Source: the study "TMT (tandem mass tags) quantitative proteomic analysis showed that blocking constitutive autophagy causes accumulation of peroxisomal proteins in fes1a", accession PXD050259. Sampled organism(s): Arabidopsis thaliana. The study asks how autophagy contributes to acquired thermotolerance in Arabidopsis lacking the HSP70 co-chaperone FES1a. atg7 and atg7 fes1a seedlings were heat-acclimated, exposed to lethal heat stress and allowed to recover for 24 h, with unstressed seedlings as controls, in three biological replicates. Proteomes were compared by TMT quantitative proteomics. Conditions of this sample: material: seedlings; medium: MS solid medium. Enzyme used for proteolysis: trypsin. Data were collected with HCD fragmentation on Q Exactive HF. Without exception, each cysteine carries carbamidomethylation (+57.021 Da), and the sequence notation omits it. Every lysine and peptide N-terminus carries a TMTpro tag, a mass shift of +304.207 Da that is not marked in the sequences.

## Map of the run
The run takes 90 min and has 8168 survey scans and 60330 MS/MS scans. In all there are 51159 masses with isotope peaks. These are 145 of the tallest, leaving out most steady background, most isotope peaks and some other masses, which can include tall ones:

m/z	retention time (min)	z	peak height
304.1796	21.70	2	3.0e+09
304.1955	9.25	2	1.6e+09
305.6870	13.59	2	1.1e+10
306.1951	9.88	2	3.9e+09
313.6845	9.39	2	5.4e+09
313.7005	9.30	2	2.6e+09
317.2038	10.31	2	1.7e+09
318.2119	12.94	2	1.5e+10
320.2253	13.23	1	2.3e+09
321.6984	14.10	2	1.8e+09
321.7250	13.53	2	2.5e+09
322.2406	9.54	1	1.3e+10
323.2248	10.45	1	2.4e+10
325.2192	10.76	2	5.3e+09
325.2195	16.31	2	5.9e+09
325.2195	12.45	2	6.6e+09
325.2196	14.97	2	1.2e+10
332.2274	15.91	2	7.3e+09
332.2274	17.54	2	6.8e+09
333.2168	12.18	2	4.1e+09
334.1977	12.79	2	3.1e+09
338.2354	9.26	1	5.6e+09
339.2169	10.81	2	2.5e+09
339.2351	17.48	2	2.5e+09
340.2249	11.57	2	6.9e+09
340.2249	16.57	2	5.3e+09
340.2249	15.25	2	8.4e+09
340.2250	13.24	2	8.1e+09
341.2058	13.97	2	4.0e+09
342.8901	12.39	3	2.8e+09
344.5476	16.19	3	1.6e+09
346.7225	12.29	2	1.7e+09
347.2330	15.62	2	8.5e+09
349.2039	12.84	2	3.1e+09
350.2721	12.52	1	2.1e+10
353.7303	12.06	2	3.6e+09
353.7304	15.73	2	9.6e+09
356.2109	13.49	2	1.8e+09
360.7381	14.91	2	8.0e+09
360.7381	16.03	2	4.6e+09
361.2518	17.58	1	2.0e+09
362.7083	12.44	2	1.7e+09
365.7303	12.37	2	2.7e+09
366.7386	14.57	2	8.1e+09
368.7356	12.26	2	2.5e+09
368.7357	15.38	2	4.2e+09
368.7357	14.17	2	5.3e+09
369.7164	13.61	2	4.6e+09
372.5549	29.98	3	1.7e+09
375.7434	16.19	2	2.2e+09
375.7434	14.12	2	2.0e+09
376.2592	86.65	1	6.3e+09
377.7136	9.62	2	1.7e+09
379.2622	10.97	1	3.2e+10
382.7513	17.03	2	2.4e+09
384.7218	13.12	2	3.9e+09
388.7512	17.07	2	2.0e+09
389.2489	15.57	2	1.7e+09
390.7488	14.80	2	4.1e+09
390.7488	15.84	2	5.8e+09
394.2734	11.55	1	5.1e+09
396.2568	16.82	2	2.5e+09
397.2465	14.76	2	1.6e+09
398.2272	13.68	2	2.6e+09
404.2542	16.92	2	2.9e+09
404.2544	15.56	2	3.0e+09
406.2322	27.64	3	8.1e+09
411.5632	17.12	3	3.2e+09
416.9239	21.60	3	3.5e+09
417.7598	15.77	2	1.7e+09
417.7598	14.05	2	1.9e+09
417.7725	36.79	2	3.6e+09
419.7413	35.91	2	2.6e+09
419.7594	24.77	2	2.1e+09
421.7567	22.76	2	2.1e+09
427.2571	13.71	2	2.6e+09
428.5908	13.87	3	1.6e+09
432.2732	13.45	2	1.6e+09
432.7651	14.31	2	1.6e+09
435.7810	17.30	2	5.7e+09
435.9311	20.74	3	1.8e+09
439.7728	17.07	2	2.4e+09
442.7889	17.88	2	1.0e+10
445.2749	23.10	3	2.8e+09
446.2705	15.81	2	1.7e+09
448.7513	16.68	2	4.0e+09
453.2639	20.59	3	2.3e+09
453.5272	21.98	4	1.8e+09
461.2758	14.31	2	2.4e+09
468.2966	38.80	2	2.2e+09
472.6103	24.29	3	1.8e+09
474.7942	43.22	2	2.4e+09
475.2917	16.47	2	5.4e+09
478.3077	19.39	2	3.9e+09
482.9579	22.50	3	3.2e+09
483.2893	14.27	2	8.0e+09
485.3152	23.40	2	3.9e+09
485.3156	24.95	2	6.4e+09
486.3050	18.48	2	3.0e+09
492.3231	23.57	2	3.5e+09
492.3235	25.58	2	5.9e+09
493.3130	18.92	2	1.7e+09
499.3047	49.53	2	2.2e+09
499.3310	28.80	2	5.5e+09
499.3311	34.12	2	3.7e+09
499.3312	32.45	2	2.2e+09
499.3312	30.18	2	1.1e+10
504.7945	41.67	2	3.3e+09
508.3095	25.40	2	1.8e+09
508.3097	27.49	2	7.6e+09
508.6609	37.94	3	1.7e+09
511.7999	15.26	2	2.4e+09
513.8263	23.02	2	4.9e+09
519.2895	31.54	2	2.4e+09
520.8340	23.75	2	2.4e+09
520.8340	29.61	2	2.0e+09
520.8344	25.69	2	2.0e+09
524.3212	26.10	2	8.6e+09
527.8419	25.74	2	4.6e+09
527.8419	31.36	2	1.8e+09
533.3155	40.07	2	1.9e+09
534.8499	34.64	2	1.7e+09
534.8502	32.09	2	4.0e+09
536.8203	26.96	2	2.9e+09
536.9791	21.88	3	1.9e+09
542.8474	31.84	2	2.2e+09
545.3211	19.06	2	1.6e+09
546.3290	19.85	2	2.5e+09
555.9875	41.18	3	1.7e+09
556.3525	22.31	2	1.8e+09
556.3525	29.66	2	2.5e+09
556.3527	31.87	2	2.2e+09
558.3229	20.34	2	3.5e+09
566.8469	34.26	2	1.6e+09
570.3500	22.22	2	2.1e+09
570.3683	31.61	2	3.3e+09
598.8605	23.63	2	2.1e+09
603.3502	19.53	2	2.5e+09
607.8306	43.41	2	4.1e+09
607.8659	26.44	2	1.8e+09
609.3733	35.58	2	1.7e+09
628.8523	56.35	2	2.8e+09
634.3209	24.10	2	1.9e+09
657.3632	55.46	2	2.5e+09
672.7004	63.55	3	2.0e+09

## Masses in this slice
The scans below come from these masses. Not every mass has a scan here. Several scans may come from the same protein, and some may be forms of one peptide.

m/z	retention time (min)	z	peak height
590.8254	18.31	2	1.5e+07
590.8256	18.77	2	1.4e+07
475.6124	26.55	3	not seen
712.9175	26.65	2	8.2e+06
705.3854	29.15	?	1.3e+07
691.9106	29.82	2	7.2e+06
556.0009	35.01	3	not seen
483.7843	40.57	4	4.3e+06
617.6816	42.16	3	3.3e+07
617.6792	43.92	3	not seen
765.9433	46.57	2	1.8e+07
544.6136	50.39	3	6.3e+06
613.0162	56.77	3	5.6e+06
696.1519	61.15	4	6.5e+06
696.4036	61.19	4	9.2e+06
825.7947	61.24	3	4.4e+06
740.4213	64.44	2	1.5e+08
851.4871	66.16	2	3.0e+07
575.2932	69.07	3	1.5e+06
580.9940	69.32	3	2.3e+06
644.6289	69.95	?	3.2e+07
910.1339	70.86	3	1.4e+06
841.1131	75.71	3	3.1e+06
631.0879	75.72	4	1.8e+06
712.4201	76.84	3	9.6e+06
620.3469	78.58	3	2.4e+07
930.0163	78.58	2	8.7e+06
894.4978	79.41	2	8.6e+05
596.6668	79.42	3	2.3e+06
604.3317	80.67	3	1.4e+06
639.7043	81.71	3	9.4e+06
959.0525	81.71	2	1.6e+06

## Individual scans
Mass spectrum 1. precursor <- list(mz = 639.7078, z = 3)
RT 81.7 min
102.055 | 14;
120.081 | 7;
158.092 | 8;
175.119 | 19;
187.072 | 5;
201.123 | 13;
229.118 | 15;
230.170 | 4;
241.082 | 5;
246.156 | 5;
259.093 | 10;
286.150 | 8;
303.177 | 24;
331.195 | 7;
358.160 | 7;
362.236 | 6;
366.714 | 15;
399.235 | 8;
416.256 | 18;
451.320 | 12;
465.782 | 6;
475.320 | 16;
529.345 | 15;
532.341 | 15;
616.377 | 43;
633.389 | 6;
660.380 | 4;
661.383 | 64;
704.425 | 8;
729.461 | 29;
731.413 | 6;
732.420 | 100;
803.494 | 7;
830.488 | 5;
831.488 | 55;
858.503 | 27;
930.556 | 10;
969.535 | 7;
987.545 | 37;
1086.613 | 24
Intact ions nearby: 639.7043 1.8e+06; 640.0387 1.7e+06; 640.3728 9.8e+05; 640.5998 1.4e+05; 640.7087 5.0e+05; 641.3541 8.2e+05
Rank 1: GIGEAVVEELSILGAR - confident, 99%
Peak identities: Imm-E 102.055, y1-NH3 158.092, y1 175.119, internal GE 187.072, internal LS 201.123, internal VE 229.118, internal EE-H2O 241.082, y2 246.156, internal EE 259.093, y3-NH3 286.150, y3 303.177, internal VEE 358.160, b1 362.236, y4-NH3 399.235, b2 475.320, y5 529.345, b3 532.341, y6 616.377, a4 633.389, b4 661.383, a5 704.425, y7 729.461, b5 732.420, a6 803.494, b6 831.488, y8 858.503, b7 930.556, y9-H2O 969.535, y9 987.545, y10 1086.613

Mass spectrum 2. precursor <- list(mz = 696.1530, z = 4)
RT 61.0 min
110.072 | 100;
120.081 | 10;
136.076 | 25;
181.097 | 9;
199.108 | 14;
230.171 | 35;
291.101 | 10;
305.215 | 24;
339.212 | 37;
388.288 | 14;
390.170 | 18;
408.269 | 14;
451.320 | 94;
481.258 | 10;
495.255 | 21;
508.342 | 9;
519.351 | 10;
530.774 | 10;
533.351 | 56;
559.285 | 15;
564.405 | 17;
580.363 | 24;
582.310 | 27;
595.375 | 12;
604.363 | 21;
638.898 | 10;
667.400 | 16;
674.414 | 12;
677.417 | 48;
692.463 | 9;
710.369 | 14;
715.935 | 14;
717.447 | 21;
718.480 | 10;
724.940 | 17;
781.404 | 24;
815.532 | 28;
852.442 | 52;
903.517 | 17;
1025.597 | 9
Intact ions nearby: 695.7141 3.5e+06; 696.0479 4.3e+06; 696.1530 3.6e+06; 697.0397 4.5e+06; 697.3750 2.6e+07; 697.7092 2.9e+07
Rank 1: LTNKPNATIEDLGEPEK - confident, 99%
Peak identities: whole tag 305.215, y3^2+ 339.212, y1 451.320, b2 519.351, b4^2+ 533.351, y2 580.363, b6^2+ 638.898, b7^2+ 674.414, y3 677.417, b8-H2O^2+ 715.935, b8^2+ 724.940, b11^2+ 903.517
Likely also present: EFEAAHAGFEQLK/3 at m/z 695.71, with y2 564.405, y3 692.463, b3 710.369, b4 781.404, b5 852.442, y6 1025.597

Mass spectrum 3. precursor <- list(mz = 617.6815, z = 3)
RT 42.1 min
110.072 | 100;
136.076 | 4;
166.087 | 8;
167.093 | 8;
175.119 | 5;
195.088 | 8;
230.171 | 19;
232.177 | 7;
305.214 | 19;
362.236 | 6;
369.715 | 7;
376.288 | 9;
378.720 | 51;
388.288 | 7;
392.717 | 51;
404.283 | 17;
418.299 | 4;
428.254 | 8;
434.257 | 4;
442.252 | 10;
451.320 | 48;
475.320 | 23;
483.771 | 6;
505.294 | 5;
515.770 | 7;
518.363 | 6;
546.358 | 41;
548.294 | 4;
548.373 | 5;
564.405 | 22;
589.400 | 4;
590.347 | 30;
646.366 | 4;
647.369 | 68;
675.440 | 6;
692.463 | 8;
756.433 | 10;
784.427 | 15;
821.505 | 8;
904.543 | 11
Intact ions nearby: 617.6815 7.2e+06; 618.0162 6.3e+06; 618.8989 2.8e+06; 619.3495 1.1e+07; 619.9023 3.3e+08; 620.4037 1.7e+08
Rank 1: GLDGHVM(ox)EQLK - confident, 99%
Peak identities: Imm-H 110.072, internal GH-CO 167.093, internal GH 195.088, whole tag 305.214, b1 362.236, b5^2+ 392.717, b6^2+ 442.252, y1 451.320, b2 475.320, b7^2+ 515.770, y2 564.405, b3 590.347, b4 647.369, y3-NH3 675.440, y3 692.463, a5 756.433, b5 784.427, y4 821.505, y5-CH4SO 904.543

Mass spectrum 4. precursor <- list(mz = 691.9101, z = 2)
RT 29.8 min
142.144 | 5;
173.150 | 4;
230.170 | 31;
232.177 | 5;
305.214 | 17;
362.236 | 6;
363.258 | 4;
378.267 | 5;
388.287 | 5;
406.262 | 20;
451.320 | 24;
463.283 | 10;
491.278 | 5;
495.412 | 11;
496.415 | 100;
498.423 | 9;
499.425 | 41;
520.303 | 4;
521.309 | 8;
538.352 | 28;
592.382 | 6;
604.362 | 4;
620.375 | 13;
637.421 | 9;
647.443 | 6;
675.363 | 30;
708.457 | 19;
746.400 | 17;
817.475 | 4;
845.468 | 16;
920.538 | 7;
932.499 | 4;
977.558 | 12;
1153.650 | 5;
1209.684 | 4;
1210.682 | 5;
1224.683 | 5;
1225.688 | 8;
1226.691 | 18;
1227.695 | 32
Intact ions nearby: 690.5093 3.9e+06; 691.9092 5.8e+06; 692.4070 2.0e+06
Rank 1: TGPDAVSK - confident, 99%
Peak identities: whole tag 305.214, a1 378.267, b1 406.262, y1 451.320, b2 463.283, y2 538.352, y3 637.421, b4 675.363, y4 708.457, b5 746.400, a6 817.475, b6 845.468, y6 920.538, b7 932.499, y7 977.558

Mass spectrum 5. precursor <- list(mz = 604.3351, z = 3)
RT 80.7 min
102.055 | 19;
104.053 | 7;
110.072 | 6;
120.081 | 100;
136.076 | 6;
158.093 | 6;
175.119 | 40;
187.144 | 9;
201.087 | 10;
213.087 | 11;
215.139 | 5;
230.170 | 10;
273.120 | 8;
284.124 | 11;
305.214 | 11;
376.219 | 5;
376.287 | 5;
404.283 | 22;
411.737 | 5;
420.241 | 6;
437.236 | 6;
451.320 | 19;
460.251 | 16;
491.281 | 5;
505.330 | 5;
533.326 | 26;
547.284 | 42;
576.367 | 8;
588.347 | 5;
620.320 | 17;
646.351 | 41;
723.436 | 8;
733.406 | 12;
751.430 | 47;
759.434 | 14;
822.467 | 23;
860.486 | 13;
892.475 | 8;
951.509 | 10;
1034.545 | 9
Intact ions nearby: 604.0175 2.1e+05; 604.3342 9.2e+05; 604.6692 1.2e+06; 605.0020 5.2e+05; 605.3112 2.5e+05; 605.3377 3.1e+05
Rank 1: VEAFAETLVSGLDR - confident, 99%
Peak identities: Imm-E 102.055, Imm-F 120.081, y1-NH3 158.093, y1 175.119, internal TL-CO 187.144, internal EA 201.087, internal TL 215.139, y2-NH3 273.120, whole tag 305.214, a1 376.287, b1 404.283, y4 460.251, a2 505.330, b2 533.326, y5 547.284, a3 576.367, y6 646.351, a4 723.436, b4 751.430, y7 759.434, b5 822.467, y8 860.486, b6 951.509, b7-H2O 1034.545

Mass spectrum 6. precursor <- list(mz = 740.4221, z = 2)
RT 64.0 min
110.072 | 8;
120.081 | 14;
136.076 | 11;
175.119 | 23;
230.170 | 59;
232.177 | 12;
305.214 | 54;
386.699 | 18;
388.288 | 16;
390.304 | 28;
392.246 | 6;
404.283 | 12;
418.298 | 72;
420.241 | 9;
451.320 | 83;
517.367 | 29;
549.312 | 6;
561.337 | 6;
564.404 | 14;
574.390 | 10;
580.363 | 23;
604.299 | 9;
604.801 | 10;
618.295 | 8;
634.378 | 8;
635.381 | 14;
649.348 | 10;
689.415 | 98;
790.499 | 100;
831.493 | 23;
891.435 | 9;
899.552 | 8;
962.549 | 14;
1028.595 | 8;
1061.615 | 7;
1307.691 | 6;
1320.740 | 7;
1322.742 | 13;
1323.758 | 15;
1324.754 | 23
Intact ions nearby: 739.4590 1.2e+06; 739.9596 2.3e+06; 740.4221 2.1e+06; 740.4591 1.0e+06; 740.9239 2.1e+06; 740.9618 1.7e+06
Rank 1: SAADLTTVLER - probable, 90%
Peak identities: y1 175.119, whole tag 305.214, b1 392.246, b4 649.348, y7 831.493

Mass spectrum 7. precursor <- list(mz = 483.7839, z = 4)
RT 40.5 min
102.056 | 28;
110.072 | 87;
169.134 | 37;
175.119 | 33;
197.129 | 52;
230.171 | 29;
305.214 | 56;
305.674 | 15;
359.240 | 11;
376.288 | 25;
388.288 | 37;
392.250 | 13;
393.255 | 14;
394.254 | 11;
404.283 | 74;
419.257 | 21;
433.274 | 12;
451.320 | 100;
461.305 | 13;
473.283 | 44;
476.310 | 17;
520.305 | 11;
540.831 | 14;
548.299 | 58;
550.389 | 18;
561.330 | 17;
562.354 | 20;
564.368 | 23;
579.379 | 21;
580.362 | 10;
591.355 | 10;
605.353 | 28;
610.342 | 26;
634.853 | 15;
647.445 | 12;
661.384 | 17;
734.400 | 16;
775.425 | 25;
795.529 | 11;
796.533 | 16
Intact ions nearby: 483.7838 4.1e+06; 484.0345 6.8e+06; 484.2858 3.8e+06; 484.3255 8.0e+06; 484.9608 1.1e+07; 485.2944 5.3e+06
Rank 1: VKDEELHNLAR - confident, 99%
Peak identities: Imm-E 102.056, Imm-H 110.072, y1 175.119, whole tag 305.214, y5^2+ 305.674, y3 359.240, a1 376.288, b1 404.283, y4 473.283, b3^2+ 476.310, b4^2+ 540.831, b5^2+ 605.353, y5 610.342

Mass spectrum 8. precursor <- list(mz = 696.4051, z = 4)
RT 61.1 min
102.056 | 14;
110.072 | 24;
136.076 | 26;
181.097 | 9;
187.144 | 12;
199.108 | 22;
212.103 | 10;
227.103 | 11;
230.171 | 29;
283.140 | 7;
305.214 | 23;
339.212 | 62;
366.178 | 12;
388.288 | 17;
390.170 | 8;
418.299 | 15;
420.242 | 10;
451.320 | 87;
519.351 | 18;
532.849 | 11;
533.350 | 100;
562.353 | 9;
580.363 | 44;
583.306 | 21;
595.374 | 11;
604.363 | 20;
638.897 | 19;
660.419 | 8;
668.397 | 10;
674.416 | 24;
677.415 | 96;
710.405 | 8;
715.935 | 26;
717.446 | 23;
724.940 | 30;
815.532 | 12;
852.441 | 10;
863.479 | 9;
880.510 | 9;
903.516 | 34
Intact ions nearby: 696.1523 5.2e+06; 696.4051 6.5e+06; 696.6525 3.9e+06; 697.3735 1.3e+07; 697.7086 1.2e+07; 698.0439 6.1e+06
Rank 1: LTNKPNATIEDLGEPEK at M+1 - confident, 99%
Peak identities: Imm-E 102.056, internal EP-CO 199.108, internal PN 212.103, internal EP 227.103, internal PNA 283.140, whole tag 305.214, y3^2+ 339.212, b1 418.299, y1 451.320, b2 519.351, b4^2+ 533.350, y2-H2O 562.353, y2 580.363, b6^2+ 638.897, b7^2+ 674.416, y3 677.415, b8-H2O^2+ 715.935, b8^2+ 724.940, y5 863.479, b11^2+ 903.516

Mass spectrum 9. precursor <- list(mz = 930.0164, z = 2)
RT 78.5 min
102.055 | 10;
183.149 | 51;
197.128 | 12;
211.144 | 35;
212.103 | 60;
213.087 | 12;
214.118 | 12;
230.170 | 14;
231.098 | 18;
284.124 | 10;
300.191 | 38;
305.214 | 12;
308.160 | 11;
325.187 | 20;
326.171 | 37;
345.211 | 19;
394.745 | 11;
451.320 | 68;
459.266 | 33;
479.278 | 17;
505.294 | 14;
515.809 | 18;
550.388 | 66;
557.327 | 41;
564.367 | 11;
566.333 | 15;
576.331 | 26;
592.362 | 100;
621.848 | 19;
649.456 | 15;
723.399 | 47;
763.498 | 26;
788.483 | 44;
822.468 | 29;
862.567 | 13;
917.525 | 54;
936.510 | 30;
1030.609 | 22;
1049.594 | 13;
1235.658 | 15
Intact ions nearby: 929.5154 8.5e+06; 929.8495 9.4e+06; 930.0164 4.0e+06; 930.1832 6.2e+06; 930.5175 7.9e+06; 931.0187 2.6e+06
Rank 1: AEAFVNLGEPNIPIA - confident, 99%
Peak identities: Imm-E 102.055, y3 300.191, whole tag 305.214, b2 505.294, b3 576.331, b4 723.399, b5 822.468, b6 936.510, b7 1049.594, b9 1235.658
Likely also present: SSLPVELTEAETEYAVNVVK/3 at m/z 929.51, with y1 451.320, b2 479.278, y2 550.388, b3 592.362, y3 649.456, y4 763.498, b5 788.483, y5 862.567, b6 917.525, b7 1030.609

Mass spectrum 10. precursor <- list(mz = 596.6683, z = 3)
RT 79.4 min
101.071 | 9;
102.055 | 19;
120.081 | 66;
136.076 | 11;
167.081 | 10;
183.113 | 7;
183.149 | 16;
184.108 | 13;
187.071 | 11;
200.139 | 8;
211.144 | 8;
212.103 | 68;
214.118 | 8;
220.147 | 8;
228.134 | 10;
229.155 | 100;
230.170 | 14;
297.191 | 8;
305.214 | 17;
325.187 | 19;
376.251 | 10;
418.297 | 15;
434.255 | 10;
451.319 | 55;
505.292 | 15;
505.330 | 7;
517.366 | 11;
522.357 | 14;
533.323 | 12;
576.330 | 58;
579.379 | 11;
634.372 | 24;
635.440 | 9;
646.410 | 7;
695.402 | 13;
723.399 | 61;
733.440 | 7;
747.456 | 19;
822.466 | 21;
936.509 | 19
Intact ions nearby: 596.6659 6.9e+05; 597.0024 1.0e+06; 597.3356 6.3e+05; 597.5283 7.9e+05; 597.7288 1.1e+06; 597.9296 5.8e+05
Against scan 9, this peptide measures about 71.04 Da lighter. Recurring here: that scan's b2, b3, b4, b5 and b6. Moved by the same mass: that scan's y3 to 229.155 (y2 here).
Rank 1: AEAFVNLGEPNIPI - confident, 99%
Peak identities: Imm-E 102.055, Imm-F 120.081, internal PN-CO 184.108, internal GE 187.071, internal NL-CO 200.139, y2-H2O 211.144, internal PN 212.103, internal VN 214.118, internal NL 228.134, y2 229.155, whole tag 305.214, internal PNI 325.187, b1 376.251, b2 505.292, b3 576.330, a4 695.402, b4 723.399, b5 822.466, b6 936.509

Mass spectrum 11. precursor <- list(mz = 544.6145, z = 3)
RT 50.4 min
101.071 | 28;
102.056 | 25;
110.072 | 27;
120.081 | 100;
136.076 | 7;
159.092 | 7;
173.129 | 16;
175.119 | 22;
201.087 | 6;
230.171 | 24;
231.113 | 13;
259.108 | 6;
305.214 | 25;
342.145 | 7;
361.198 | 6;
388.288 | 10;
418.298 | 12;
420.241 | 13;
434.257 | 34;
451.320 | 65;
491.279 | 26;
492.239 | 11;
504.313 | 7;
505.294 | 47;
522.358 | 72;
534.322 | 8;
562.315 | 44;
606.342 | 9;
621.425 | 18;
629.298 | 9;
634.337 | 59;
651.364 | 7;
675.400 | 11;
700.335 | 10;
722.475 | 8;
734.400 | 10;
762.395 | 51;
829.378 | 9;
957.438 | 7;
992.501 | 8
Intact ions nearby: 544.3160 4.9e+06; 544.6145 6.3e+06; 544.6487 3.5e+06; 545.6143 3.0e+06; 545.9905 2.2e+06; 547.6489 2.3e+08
Rank 1: DAALQEAHMWR - confident, 99%
Peak identities: Imm-Q 101.071, Imm-E 102.056, Imm-H 110.072, Imm-W 159.092, y1 175.119, whole tag 305.214, y2 361.198, b1 420.241, b2 491.279, y3 492.239, a3 534.322, b3 562.315, y4 629.298, b4 675.400, y5 700.335, y6 829.378, y7 957.438

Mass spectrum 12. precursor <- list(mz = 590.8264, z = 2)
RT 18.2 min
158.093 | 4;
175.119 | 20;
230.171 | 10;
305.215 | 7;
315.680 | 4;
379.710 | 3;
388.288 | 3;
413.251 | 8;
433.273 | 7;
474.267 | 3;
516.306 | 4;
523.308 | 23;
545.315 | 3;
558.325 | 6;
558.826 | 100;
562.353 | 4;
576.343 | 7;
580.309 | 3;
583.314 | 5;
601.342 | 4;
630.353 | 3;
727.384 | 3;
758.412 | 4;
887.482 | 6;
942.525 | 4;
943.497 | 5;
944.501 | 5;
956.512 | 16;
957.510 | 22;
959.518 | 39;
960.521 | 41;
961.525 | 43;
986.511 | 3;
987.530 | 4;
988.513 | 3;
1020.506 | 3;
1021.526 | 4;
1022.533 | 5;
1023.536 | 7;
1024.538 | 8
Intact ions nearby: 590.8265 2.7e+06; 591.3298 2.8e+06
Rank 1: GAM(ox)NQLAR - probable, 90%
Peak identities: y1-NH3 158.093, y1 175.119, whole tag 305.215, b2 433.273, precursor-CH4SO^2+ 558.826, b3 580.309, y5 601.342, b4-CH4SO 630.353, b5-CH4SO 758.412, b7-H2O 988.513

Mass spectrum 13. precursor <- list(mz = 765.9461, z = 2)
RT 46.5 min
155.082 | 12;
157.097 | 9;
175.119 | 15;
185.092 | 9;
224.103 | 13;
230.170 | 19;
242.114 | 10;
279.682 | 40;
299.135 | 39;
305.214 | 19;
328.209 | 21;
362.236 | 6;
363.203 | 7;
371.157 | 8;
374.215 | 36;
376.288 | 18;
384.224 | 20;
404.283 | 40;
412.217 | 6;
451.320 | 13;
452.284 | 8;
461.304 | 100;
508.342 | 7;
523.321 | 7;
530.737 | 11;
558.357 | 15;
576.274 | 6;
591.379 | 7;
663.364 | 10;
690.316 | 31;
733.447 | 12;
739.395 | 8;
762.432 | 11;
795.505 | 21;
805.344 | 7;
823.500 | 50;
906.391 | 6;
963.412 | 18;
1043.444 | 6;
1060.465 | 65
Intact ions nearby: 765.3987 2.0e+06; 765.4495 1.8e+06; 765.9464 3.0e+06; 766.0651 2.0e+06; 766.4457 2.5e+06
Rank 1: GYVDNLNK - likely, 65%; else GDSVVLM(ox)GK at M+1 - unlikely, 10%
Peak identities (first sequence): whole tag 305.214, b1 362.236, y1 451.320, b4 739.395

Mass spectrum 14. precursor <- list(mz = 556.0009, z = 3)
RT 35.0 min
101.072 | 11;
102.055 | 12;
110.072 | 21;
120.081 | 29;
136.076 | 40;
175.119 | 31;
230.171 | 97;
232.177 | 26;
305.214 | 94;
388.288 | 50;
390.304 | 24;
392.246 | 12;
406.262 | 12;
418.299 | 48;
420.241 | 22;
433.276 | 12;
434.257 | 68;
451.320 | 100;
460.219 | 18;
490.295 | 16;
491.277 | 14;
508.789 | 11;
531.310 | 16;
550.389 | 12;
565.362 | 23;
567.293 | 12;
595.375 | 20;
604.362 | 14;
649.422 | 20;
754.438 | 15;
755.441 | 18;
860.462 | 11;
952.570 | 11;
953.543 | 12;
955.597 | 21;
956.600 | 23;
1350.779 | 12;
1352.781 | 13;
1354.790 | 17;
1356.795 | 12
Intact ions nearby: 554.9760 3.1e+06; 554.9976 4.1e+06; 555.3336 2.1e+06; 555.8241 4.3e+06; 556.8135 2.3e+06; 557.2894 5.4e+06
Rank 1: IPTERDPTK at M+1 - possible, 50%
Peak identities: Imm-E 102.055, whole tag 305.214, a1 390.304, b1 418.299, y1 451.320, b6^2+ 508.789, y3 649.422

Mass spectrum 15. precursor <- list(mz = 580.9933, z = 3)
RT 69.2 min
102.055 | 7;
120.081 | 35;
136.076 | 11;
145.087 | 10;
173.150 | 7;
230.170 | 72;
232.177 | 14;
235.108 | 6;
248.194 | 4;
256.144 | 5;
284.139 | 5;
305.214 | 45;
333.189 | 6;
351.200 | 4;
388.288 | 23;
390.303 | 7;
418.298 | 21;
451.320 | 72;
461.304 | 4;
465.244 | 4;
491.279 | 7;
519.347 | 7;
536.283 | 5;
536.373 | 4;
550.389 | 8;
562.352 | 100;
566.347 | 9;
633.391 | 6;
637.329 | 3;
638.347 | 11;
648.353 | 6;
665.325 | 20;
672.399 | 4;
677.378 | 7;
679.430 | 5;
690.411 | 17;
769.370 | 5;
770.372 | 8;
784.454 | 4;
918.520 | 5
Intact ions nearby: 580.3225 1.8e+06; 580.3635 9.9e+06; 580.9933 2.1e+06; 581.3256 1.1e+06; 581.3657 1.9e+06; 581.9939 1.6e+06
Rank 1: CAEPWIEVK at M+1 - confident, 99%
Peak identities: Imm-E 102.055, whole tag 305.214, y1 451.320, b1 465.244, b2 536.283, y2 550.389, a3 637.329, b3 665.325, y3 679.430

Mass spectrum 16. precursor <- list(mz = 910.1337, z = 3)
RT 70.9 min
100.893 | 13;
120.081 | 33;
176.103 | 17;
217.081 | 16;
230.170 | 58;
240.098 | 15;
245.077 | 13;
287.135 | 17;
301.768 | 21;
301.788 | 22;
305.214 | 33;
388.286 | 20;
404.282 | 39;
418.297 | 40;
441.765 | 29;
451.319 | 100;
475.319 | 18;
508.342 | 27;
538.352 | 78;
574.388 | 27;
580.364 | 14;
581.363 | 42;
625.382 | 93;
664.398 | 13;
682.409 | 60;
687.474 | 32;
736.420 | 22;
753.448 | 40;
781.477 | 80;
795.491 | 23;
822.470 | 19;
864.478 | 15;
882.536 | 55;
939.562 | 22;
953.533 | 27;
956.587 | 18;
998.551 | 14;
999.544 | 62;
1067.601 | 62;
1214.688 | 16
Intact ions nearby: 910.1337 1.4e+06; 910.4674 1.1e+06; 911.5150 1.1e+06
Rank 1: LYTVTGQFTDEESAEQSSK - confident, 99%
Peak identities: Imm-F 120.081, internal TD 217.081, internal DE 245.077, internal TGQ 287.135, whole tag 305.214, b1 418.297, y1 451.319, y2 538.352, b2 581.363, y3 625.382, b3-H2O 664.398, b3 682.409, y4-NH3 736.420, y4 753.448, b4 781.477, y5-H2O 864.478, b5 882.536, b6 939.562, y6 953.533, b7 1067.601, b8 1214.688

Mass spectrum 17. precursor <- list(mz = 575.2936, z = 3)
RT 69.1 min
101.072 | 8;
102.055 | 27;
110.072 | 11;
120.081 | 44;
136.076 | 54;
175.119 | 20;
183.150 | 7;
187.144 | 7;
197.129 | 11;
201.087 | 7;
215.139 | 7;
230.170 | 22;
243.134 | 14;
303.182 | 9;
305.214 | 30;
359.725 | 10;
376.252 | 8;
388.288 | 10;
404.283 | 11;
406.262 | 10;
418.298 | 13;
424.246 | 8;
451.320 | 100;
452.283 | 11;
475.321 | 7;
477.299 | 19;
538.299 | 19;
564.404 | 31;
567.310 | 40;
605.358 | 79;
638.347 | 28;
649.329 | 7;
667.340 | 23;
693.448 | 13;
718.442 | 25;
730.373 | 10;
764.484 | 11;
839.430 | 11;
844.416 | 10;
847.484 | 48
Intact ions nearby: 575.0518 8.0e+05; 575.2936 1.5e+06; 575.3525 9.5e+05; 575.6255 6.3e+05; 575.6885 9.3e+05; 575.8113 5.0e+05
Rank 1: FDYNNVEYSLR - confident, 99%
Peak identities: Imm-E 102.055, Imm-F 120.081, Imm-Y 136.076, y1 175.119, whole tag 305.214, b1 452.283, y4 538.299, b2 567.310, y5-H2O 649.329, y5 667.340, b3 730.373, b4 844.416

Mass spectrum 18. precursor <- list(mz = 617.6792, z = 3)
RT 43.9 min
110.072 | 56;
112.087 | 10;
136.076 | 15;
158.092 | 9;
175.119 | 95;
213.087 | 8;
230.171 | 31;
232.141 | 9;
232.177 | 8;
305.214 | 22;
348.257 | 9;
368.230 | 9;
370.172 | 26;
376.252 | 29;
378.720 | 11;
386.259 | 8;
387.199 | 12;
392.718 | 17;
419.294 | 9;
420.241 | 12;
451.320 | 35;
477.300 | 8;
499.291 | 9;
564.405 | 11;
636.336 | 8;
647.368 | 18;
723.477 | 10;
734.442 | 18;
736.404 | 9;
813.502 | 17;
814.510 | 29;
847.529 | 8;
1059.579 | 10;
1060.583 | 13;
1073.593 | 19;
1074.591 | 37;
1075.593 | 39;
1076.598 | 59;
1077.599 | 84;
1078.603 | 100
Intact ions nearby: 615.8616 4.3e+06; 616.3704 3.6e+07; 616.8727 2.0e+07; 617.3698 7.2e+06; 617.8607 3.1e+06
Same precursor as scan 3, but 2 min later. The peaks in common include that scan's b4, b5^2+, y1 and y2.
Rank 1: GLDGHVM(ox)EQLK - probable, 90%
Peak identities: Imm-H 110.072, whole tag 305.214, b5^2+ 392.718, y1 451.320, y2 564.405, b4 647.368, y10-H2O^2+ 736.404

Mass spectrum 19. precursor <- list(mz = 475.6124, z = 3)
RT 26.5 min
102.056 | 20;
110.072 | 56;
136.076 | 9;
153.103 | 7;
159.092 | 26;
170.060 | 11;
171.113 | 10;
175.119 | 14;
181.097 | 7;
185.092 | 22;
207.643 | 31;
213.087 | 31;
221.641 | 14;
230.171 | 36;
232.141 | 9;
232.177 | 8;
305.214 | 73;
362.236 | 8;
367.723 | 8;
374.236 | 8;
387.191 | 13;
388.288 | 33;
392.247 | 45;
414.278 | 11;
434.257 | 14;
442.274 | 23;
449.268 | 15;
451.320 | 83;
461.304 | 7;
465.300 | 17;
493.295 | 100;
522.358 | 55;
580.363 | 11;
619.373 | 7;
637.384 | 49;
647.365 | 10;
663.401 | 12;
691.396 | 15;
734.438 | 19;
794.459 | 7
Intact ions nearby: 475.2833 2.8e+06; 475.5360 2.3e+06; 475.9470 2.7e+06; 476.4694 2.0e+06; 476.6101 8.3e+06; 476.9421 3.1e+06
Rank 1: STPTPDAK - confident, 99%
Peak identities: internal PD-CO 185.092, internal PD 213.087, whole tag 305.214, y4^2+ 367.723, b1 392.247, y1 451.320, a2 465.300, b2 493.295, y2 522.358, y3-H2O 619.373, y3 637.384, a4 663.401, b4 691.396, y4 734.438

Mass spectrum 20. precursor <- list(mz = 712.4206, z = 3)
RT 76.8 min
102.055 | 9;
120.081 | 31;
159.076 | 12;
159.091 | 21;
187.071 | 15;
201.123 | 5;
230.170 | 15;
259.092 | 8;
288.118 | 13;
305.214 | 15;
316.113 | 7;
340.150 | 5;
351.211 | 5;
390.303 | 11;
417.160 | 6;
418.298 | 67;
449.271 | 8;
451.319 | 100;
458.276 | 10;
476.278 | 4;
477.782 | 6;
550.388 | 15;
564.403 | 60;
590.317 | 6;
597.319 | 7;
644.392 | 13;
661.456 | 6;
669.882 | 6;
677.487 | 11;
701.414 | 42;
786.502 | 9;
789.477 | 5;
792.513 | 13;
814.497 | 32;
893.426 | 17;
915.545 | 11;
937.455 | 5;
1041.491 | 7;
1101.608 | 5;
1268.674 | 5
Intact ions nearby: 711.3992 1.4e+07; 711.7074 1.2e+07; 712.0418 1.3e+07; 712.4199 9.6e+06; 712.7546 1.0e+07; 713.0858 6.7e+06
Rank 1: LPEGITGEELDIIK - confident, 99%
Peak identities: Imm-E 102.055, internal TG 159.076, internal EG 187.071, internal EE 259.092, internal TGE 288.118, whole tag 305.214, internal GEE 316.113, a1 390.303, internal TGEE 417.160, b1 418.298, y1 451.319, y2 564.403, b3 644.392, y3 677.487, b4 701.414, a5 786.502, y4 792.513, b5 814.497, b6 915.545, b8 1101.608

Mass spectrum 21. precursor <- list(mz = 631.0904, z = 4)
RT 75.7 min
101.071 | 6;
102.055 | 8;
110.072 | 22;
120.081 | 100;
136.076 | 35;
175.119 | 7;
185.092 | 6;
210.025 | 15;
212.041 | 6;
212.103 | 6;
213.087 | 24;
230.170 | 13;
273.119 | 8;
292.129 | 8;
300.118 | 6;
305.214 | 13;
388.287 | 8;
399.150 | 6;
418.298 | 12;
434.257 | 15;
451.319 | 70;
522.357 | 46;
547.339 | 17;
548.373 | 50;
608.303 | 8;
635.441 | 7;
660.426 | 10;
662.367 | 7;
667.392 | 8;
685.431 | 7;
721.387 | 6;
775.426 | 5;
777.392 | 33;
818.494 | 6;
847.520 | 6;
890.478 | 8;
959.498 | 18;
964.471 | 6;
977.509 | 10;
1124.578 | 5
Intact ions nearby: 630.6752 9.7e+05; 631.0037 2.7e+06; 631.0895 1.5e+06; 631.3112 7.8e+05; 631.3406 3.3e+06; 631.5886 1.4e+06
Rank 1: LEDDLSFYQTASPDIAK - confident, 99%
Peak identities: Imm-Q 101.071, Imm-E 102.055, Imm-F 120.081, Imm-Y 136.076, internal SP 185.092, internal PD 213.087, internal YQ 292.129, internal SPD 300.118, whole tag 305.214, b1 418.298, y1 451.319, y2 522.357, b2 547.339, y3 635.441, b3 662.367, b4 777.392, y5 847.520, b5 890.478, b6-H2O 959.498, b6 977.509, b7 1124.578

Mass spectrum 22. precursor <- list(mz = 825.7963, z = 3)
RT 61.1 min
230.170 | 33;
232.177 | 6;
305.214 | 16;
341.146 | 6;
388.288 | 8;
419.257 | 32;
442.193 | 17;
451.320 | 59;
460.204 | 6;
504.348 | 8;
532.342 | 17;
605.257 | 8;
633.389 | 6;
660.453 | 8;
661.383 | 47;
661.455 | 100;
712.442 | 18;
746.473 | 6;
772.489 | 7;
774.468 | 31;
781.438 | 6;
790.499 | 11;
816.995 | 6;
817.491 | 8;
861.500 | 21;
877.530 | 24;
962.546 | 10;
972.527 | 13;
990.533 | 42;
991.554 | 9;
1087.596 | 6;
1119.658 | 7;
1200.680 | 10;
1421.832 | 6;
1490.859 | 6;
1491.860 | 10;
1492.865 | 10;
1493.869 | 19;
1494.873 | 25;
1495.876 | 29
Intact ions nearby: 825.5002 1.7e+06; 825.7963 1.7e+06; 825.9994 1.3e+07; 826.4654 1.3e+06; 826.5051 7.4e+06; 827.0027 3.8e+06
Rank 1: unknown
Part of the spectrum fits: NLELSEPIK/2 at m/z 826.00, with y1 451.320, b2 532.342, b3 661.383, y3 661.455, b4 774.468, y4 790.499, b5 861.500, y5 877.530, b7 1087.596, y7 1119.658, b8 1200.680

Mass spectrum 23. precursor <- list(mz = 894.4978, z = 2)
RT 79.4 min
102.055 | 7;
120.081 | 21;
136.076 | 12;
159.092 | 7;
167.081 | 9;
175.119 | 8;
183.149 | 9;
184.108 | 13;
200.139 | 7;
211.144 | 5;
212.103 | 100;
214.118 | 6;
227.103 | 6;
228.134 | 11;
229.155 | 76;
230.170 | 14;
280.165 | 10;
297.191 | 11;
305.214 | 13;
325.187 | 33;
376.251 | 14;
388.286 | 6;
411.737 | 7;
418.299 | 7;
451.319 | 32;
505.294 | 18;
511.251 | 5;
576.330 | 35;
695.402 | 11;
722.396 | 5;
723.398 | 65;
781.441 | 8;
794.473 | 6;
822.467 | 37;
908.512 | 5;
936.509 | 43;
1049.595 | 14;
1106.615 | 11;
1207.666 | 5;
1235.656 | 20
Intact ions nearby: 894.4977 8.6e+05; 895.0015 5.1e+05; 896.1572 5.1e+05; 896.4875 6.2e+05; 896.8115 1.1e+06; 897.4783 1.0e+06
The same neutral mass as scan 10, in a different charge state and at about the same time. The peaks in common include that scan's b1, b2, b3, b4, b5, b6 and y2.
Rank 1: AEAFVNLGEPNIPI - confident, 99%
Peak identities: Imm-E 102.055, Imm-F 120.081, internal PN-CO 184.108, internal NL-CO 200.139, y2-H2O 211.144, internal PN 212.103, internal VN 214.118, internal EP 227.103, internal NL 228.134, y2 229.155, whole tag 305.214, internal PNI 325.187, b1 376.251, b2 505.294, b3 576.330, a4 695.402, b4 723.398, a5 794.473, b5 822.467, a6 908.512, b6 936.509, b7 1049.595, b8 1106.615, a9 1207.666, b9 1235.656

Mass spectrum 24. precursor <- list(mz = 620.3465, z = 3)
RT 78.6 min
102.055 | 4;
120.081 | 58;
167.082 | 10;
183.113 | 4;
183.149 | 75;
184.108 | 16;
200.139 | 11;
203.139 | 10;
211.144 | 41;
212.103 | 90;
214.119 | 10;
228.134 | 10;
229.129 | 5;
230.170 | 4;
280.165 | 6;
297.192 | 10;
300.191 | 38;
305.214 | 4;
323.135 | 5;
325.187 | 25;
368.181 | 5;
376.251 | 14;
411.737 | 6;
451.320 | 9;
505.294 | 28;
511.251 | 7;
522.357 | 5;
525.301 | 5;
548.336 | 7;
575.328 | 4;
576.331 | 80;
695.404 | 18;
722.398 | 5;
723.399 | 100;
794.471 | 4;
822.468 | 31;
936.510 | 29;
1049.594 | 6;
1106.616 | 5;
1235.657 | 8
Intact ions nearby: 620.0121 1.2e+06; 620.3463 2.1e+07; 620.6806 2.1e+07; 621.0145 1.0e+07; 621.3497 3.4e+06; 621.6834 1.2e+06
Same neutral mass as scan 9, at another charge and at about the same time. Shared peaks include that scan's b2, b3, b4, b5, b6, b7, b9 and y3.
Rank 1: AEAFVNLGEPNIPIA - confident, 99%
Peak identities: Imm-E 102.055, Imm-F 120.081, internal IP-CO 183.149, internal PN-CO 184.108, internal NL-CO 200.139, y2 203.139, internal IP 211.144, internal PN 212.103, internal VN 214.119, internal NL 228.134, y3 300.191, whole tag 305.214, internal PNI 325.187, b1 376.251, b2 505.294, a3 548.336, b3 576.331, a4 695.404, b4 723.399, a5 794.471, b5 822.468, b6 936.510, b7 1049.594, b8 1106.616, b9 1235.657

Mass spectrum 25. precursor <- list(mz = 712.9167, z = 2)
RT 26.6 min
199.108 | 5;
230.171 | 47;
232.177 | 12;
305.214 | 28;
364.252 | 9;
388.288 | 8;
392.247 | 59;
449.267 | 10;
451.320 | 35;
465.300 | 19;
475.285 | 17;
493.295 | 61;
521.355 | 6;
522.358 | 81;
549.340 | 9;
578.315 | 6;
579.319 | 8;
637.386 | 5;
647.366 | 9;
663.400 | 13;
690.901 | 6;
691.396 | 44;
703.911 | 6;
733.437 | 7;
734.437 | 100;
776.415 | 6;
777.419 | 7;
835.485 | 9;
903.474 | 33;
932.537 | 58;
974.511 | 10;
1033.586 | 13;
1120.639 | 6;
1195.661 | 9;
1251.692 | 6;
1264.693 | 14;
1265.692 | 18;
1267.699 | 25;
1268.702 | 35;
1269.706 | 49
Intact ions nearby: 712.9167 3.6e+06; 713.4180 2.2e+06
Same neutral mass as scan 19, in a different charge state and at about the same time. The peaks in common include scan 19's b1, b2, b4, y1, y2, y3 and y4.
Rank 1: STPTPDAK - confident, 99%
Peak identities: internal TP 199.108, whole tag 305.214, a1 364.252, b1 392.247, y1 451.320, a2 465.300, b2-H2O 475.285, b2 493.295, y2 522.358, y3 637.386, a4 663.400, b4 691.396, precursor-H2O^2+ 703.911, y4 734.437, y5 835.485, b6 903.474, y6 932.537, b7 974.511, y7 1033.586

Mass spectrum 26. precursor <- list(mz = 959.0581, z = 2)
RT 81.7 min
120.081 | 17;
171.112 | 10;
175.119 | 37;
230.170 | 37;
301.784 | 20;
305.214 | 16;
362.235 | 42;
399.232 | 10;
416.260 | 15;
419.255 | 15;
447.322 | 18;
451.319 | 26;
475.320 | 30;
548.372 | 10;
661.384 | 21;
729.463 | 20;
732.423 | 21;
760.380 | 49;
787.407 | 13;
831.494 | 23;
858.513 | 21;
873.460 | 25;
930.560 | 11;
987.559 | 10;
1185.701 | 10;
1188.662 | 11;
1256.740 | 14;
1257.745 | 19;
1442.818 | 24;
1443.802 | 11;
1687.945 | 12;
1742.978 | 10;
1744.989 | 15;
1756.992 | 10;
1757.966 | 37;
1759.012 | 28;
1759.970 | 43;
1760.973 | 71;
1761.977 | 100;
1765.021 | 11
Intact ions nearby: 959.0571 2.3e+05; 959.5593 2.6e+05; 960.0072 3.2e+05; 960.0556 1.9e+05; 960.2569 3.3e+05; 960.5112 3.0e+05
Same neutral mass as scan 1, in a different charge state and at about the same time. Recurring here: that scan's b4, b5, b6, b7, y1, y7, y8 and y9.
Rank 1: GIGEAVVEELSILGAR - confident, 99%
Peak identities: y1 175.119, whole tag 305.214, b1 362.235, y4-NH3 399.232, y4 416.260, a2 447.322, b2 475.320, b4 661.384, y7 729.463, b5 732.423, b6 831.494, y8 858.513, b7 930.560, y9 987.559, y11 1185.701, b9 1188.662, y12 1256.740, y12 iso1 1257.745, b15 1742.978

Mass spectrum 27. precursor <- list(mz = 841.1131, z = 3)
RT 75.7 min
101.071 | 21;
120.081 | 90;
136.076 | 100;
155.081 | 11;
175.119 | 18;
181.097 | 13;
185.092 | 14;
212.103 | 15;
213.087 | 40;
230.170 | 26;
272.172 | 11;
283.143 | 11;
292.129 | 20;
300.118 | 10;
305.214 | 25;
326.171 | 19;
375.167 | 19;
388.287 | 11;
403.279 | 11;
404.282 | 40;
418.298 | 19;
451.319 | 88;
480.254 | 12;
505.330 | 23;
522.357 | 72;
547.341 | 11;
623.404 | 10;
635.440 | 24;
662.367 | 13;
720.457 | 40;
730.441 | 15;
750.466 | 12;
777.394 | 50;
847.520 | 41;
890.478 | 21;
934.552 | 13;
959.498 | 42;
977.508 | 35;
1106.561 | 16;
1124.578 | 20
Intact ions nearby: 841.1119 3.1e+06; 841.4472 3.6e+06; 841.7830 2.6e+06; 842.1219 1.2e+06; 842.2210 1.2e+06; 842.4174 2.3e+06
The same neutral mass as scan 21, in a different charge state and at about the same time. The peaks in common include that scan's b4, b5, b6, b7, y1, y2, y3 and y5.
Rank 1: LEDDLSFYQTASPDIAK - confident, 99%
Peak identities: Imm-Q 101.071, Imm-F 120.081, Imm-Y 136.076, internal SP 185.092, internal PD 213.087, internal YQ 292.129, internal SPD 300.118, whole tag 305.214, internal PDI 326.171, b1 418.298, y1 451.319, y2-NH3 505.330, y2 522.357, b2 547.341, y3 635.440, b3 662.367, y4 750.466, b4 777.394, y5 847.520, b5 890.478, y6 934.552, b6-H2O 959.498, b6 977.508, b7-H2O 1106.561, b7 1124.578

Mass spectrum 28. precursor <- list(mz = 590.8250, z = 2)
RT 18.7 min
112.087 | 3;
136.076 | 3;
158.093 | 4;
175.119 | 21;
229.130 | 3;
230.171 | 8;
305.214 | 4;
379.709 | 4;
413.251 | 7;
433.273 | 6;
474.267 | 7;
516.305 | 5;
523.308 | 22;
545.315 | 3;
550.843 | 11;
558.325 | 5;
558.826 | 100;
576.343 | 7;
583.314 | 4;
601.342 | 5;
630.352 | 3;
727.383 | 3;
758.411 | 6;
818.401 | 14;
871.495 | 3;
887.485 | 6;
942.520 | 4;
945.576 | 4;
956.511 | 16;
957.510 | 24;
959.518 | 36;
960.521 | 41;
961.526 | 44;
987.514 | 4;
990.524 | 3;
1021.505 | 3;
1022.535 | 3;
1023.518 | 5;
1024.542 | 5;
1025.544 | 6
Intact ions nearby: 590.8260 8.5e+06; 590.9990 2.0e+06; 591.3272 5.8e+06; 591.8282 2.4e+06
The same precursor as scan 12. The peaks in common include scan 12's b2, y1 and y5.
Rank 1: GAM(ox)NQLAR - probable, 90%
Peak identities: Imm-R-NH3 112.087, y1-NH3 158.093, y1 175.119, y2-NH3 229.130, whole tag 305.214, b2 433.273, precursor-CH4SO^2+ 558.826, y5 601.342, b4-CH4SO 630.352, b5-CH4SO 758.411, b6-CH4SO 871.495

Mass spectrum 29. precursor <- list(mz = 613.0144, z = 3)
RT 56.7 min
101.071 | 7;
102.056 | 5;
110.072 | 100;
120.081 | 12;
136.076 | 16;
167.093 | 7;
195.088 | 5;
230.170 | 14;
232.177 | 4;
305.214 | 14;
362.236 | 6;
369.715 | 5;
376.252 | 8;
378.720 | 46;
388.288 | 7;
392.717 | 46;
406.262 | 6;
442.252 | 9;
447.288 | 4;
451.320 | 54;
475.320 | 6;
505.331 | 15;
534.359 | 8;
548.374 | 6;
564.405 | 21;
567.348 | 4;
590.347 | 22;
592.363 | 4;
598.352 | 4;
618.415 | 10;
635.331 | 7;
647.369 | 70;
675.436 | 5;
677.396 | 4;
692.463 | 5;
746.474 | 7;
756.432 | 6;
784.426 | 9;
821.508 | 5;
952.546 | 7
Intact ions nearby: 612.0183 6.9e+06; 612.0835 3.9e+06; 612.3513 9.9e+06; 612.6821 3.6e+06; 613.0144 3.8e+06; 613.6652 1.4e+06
Rank 1: GLDGHVMEQLK at M+2 - probable, 90%
Peak identities: Imm-Q 101.071, Imm-E 102.056, Imm-H 110.072, internal GH-CO 167.093, internal GH 195.088, whole tag 305.214, b1 362.236, b5^2+ 392.717, b6^2+ 442.252, y1 451.320, b2 475.320, y2 564.405, b3 590.347, b4 647.369, y3-NH3 675.436, y3 692.463, a5 756.432, b5 784.426, y4 821.508, y5 952.546

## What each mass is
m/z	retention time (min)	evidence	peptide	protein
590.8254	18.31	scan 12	GAM(ox)NQLAR	At2g29290 (or a close relative)
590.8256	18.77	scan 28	GAM(ox)NQLAR	At2g29290 (or a close relative)
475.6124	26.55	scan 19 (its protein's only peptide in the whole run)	STPTPDAK	ER membrane protein complex subunit 3 (Q9SU27) (rests on one peptide)
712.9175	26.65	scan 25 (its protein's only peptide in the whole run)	STPTPDAK	ER membrane protein complex subunit 3 (Q9SU27) (rests on one peptide)
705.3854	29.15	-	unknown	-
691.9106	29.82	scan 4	TGPDAVSK	ARASP
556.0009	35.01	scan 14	IPTERDPTK at M+1 (only a guess)	At1g14650, if the peptide is right
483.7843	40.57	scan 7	VKDEELHNLAR	Uncharacterized protein At2g30880 (O80853)
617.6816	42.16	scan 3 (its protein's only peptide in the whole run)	GLDGHVM(ox)EQLK	hypothetical protein (A0A178W9B3) (rests on one peptide)
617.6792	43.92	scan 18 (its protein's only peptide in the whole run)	GLDGHVM(ox)EQLK	hypothetical protein (A0A178W9B3) (rests on one peptide)
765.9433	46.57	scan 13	GYVDNLNK (uncertain)	FSD3, if the peptide is right
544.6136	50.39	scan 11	DAALQEAHMWR	Uncharacterized protein At2g30880 (O80853)
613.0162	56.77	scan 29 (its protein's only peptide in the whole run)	GLDGHVMEQLK at M+2	hypothetical protein (A0A178W9B3) (rests on one peptide)
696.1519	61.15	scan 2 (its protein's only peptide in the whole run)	LTNKPNATIEDLGEPEK	PPD6 (rests on one peptide)
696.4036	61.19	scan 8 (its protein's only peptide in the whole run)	LTNKPNATIEDLGEPEK at M+1	PPD6 (rests on one peptide)
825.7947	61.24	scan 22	unknown	-
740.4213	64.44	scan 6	SAADLTTVLER	At1g14650
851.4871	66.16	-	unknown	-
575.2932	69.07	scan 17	FDYNNVEYSLR	ARASP
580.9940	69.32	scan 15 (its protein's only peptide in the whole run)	CAEPWIEVK at M+1	PPD6 (rests on one peptide)
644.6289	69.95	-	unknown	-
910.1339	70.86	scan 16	LYTVTGQFTDEESAEQSSK	PPD3
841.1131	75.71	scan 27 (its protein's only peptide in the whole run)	LEDDLSFYQTASPDIAK	PDIL1-3 (rests on one peptide)
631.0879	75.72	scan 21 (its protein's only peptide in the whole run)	LEDDLSFYQTASPDIAK	PDIL1-3 (rests on one peptide)
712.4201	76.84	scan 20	LPEGITGEELDIIK	At1g14650
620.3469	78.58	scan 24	AEAFVNLGEPNIPIA	FSD3
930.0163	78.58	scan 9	AEAFVNLGEPNIPIA	FSD3
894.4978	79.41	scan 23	AEAFVNLGEPNIPI	FSD3
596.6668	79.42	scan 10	AEAFVNLGEPNIPI	FSD3
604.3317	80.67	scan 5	VEAFAETLVSGLDR	PPD3
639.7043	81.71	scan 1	GIGEAVVEELSILGAR	At2g29290
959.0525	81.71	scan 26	GIGEAVVEELSILGAR	At2g29290

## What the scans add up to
- Scans 1, 12, 26 and 28: 2 peptides of Tropinone reductase homolog At2g29290 (At2g29290, Q9ZW13). These scans cover residues 20-35 and 164-171 of its 262 residues. 1 of the peptides could also come from a close relative.
- Scans 2, 8 and 15: 2 peptides of PsbP domain-containing protein 6, chloroplastic (PPD6, Q9LXX5). These scans cover residues 132-140 and 159-175 of its 262 residues.
- Scans 4 and 17: 2 peptides of Membrane metalloprotease ARASP, chloroplastic (ARASP, O80885). These scans cover residues 131-141 and 246-253 of its 447 residues.
- Scans 5 and 16: 2 peptides of PsbP domain-containing protein 3, chloroplastic (PPD3, Q9S720). These scans cover residues 152-165 and 218-236 of its 247 residues.
- Scans 6 and 20: 2 peptides of Probable splicing factor 3A subunit 1 (At1g14650, Q8RXF1). These scans cover residues 182-195 and 259-269 of its 785 residues. Scan 14 may belong here too.
- Scans 7 and 11: 2 peptides of Uncharacterized protein At2g30880 (At2g30880, O80853). These scans cover residues 242-252 and 336-346 of its 534 residues.
- Scans 9, 10, 23 and 24: 2 peptides of Superoxide dismutase [Fe] 3, chloroplastic (FSD3, Q9FMX0). These scans cover residues 249-263 of its 263 residues. Scan 13 may belong here too.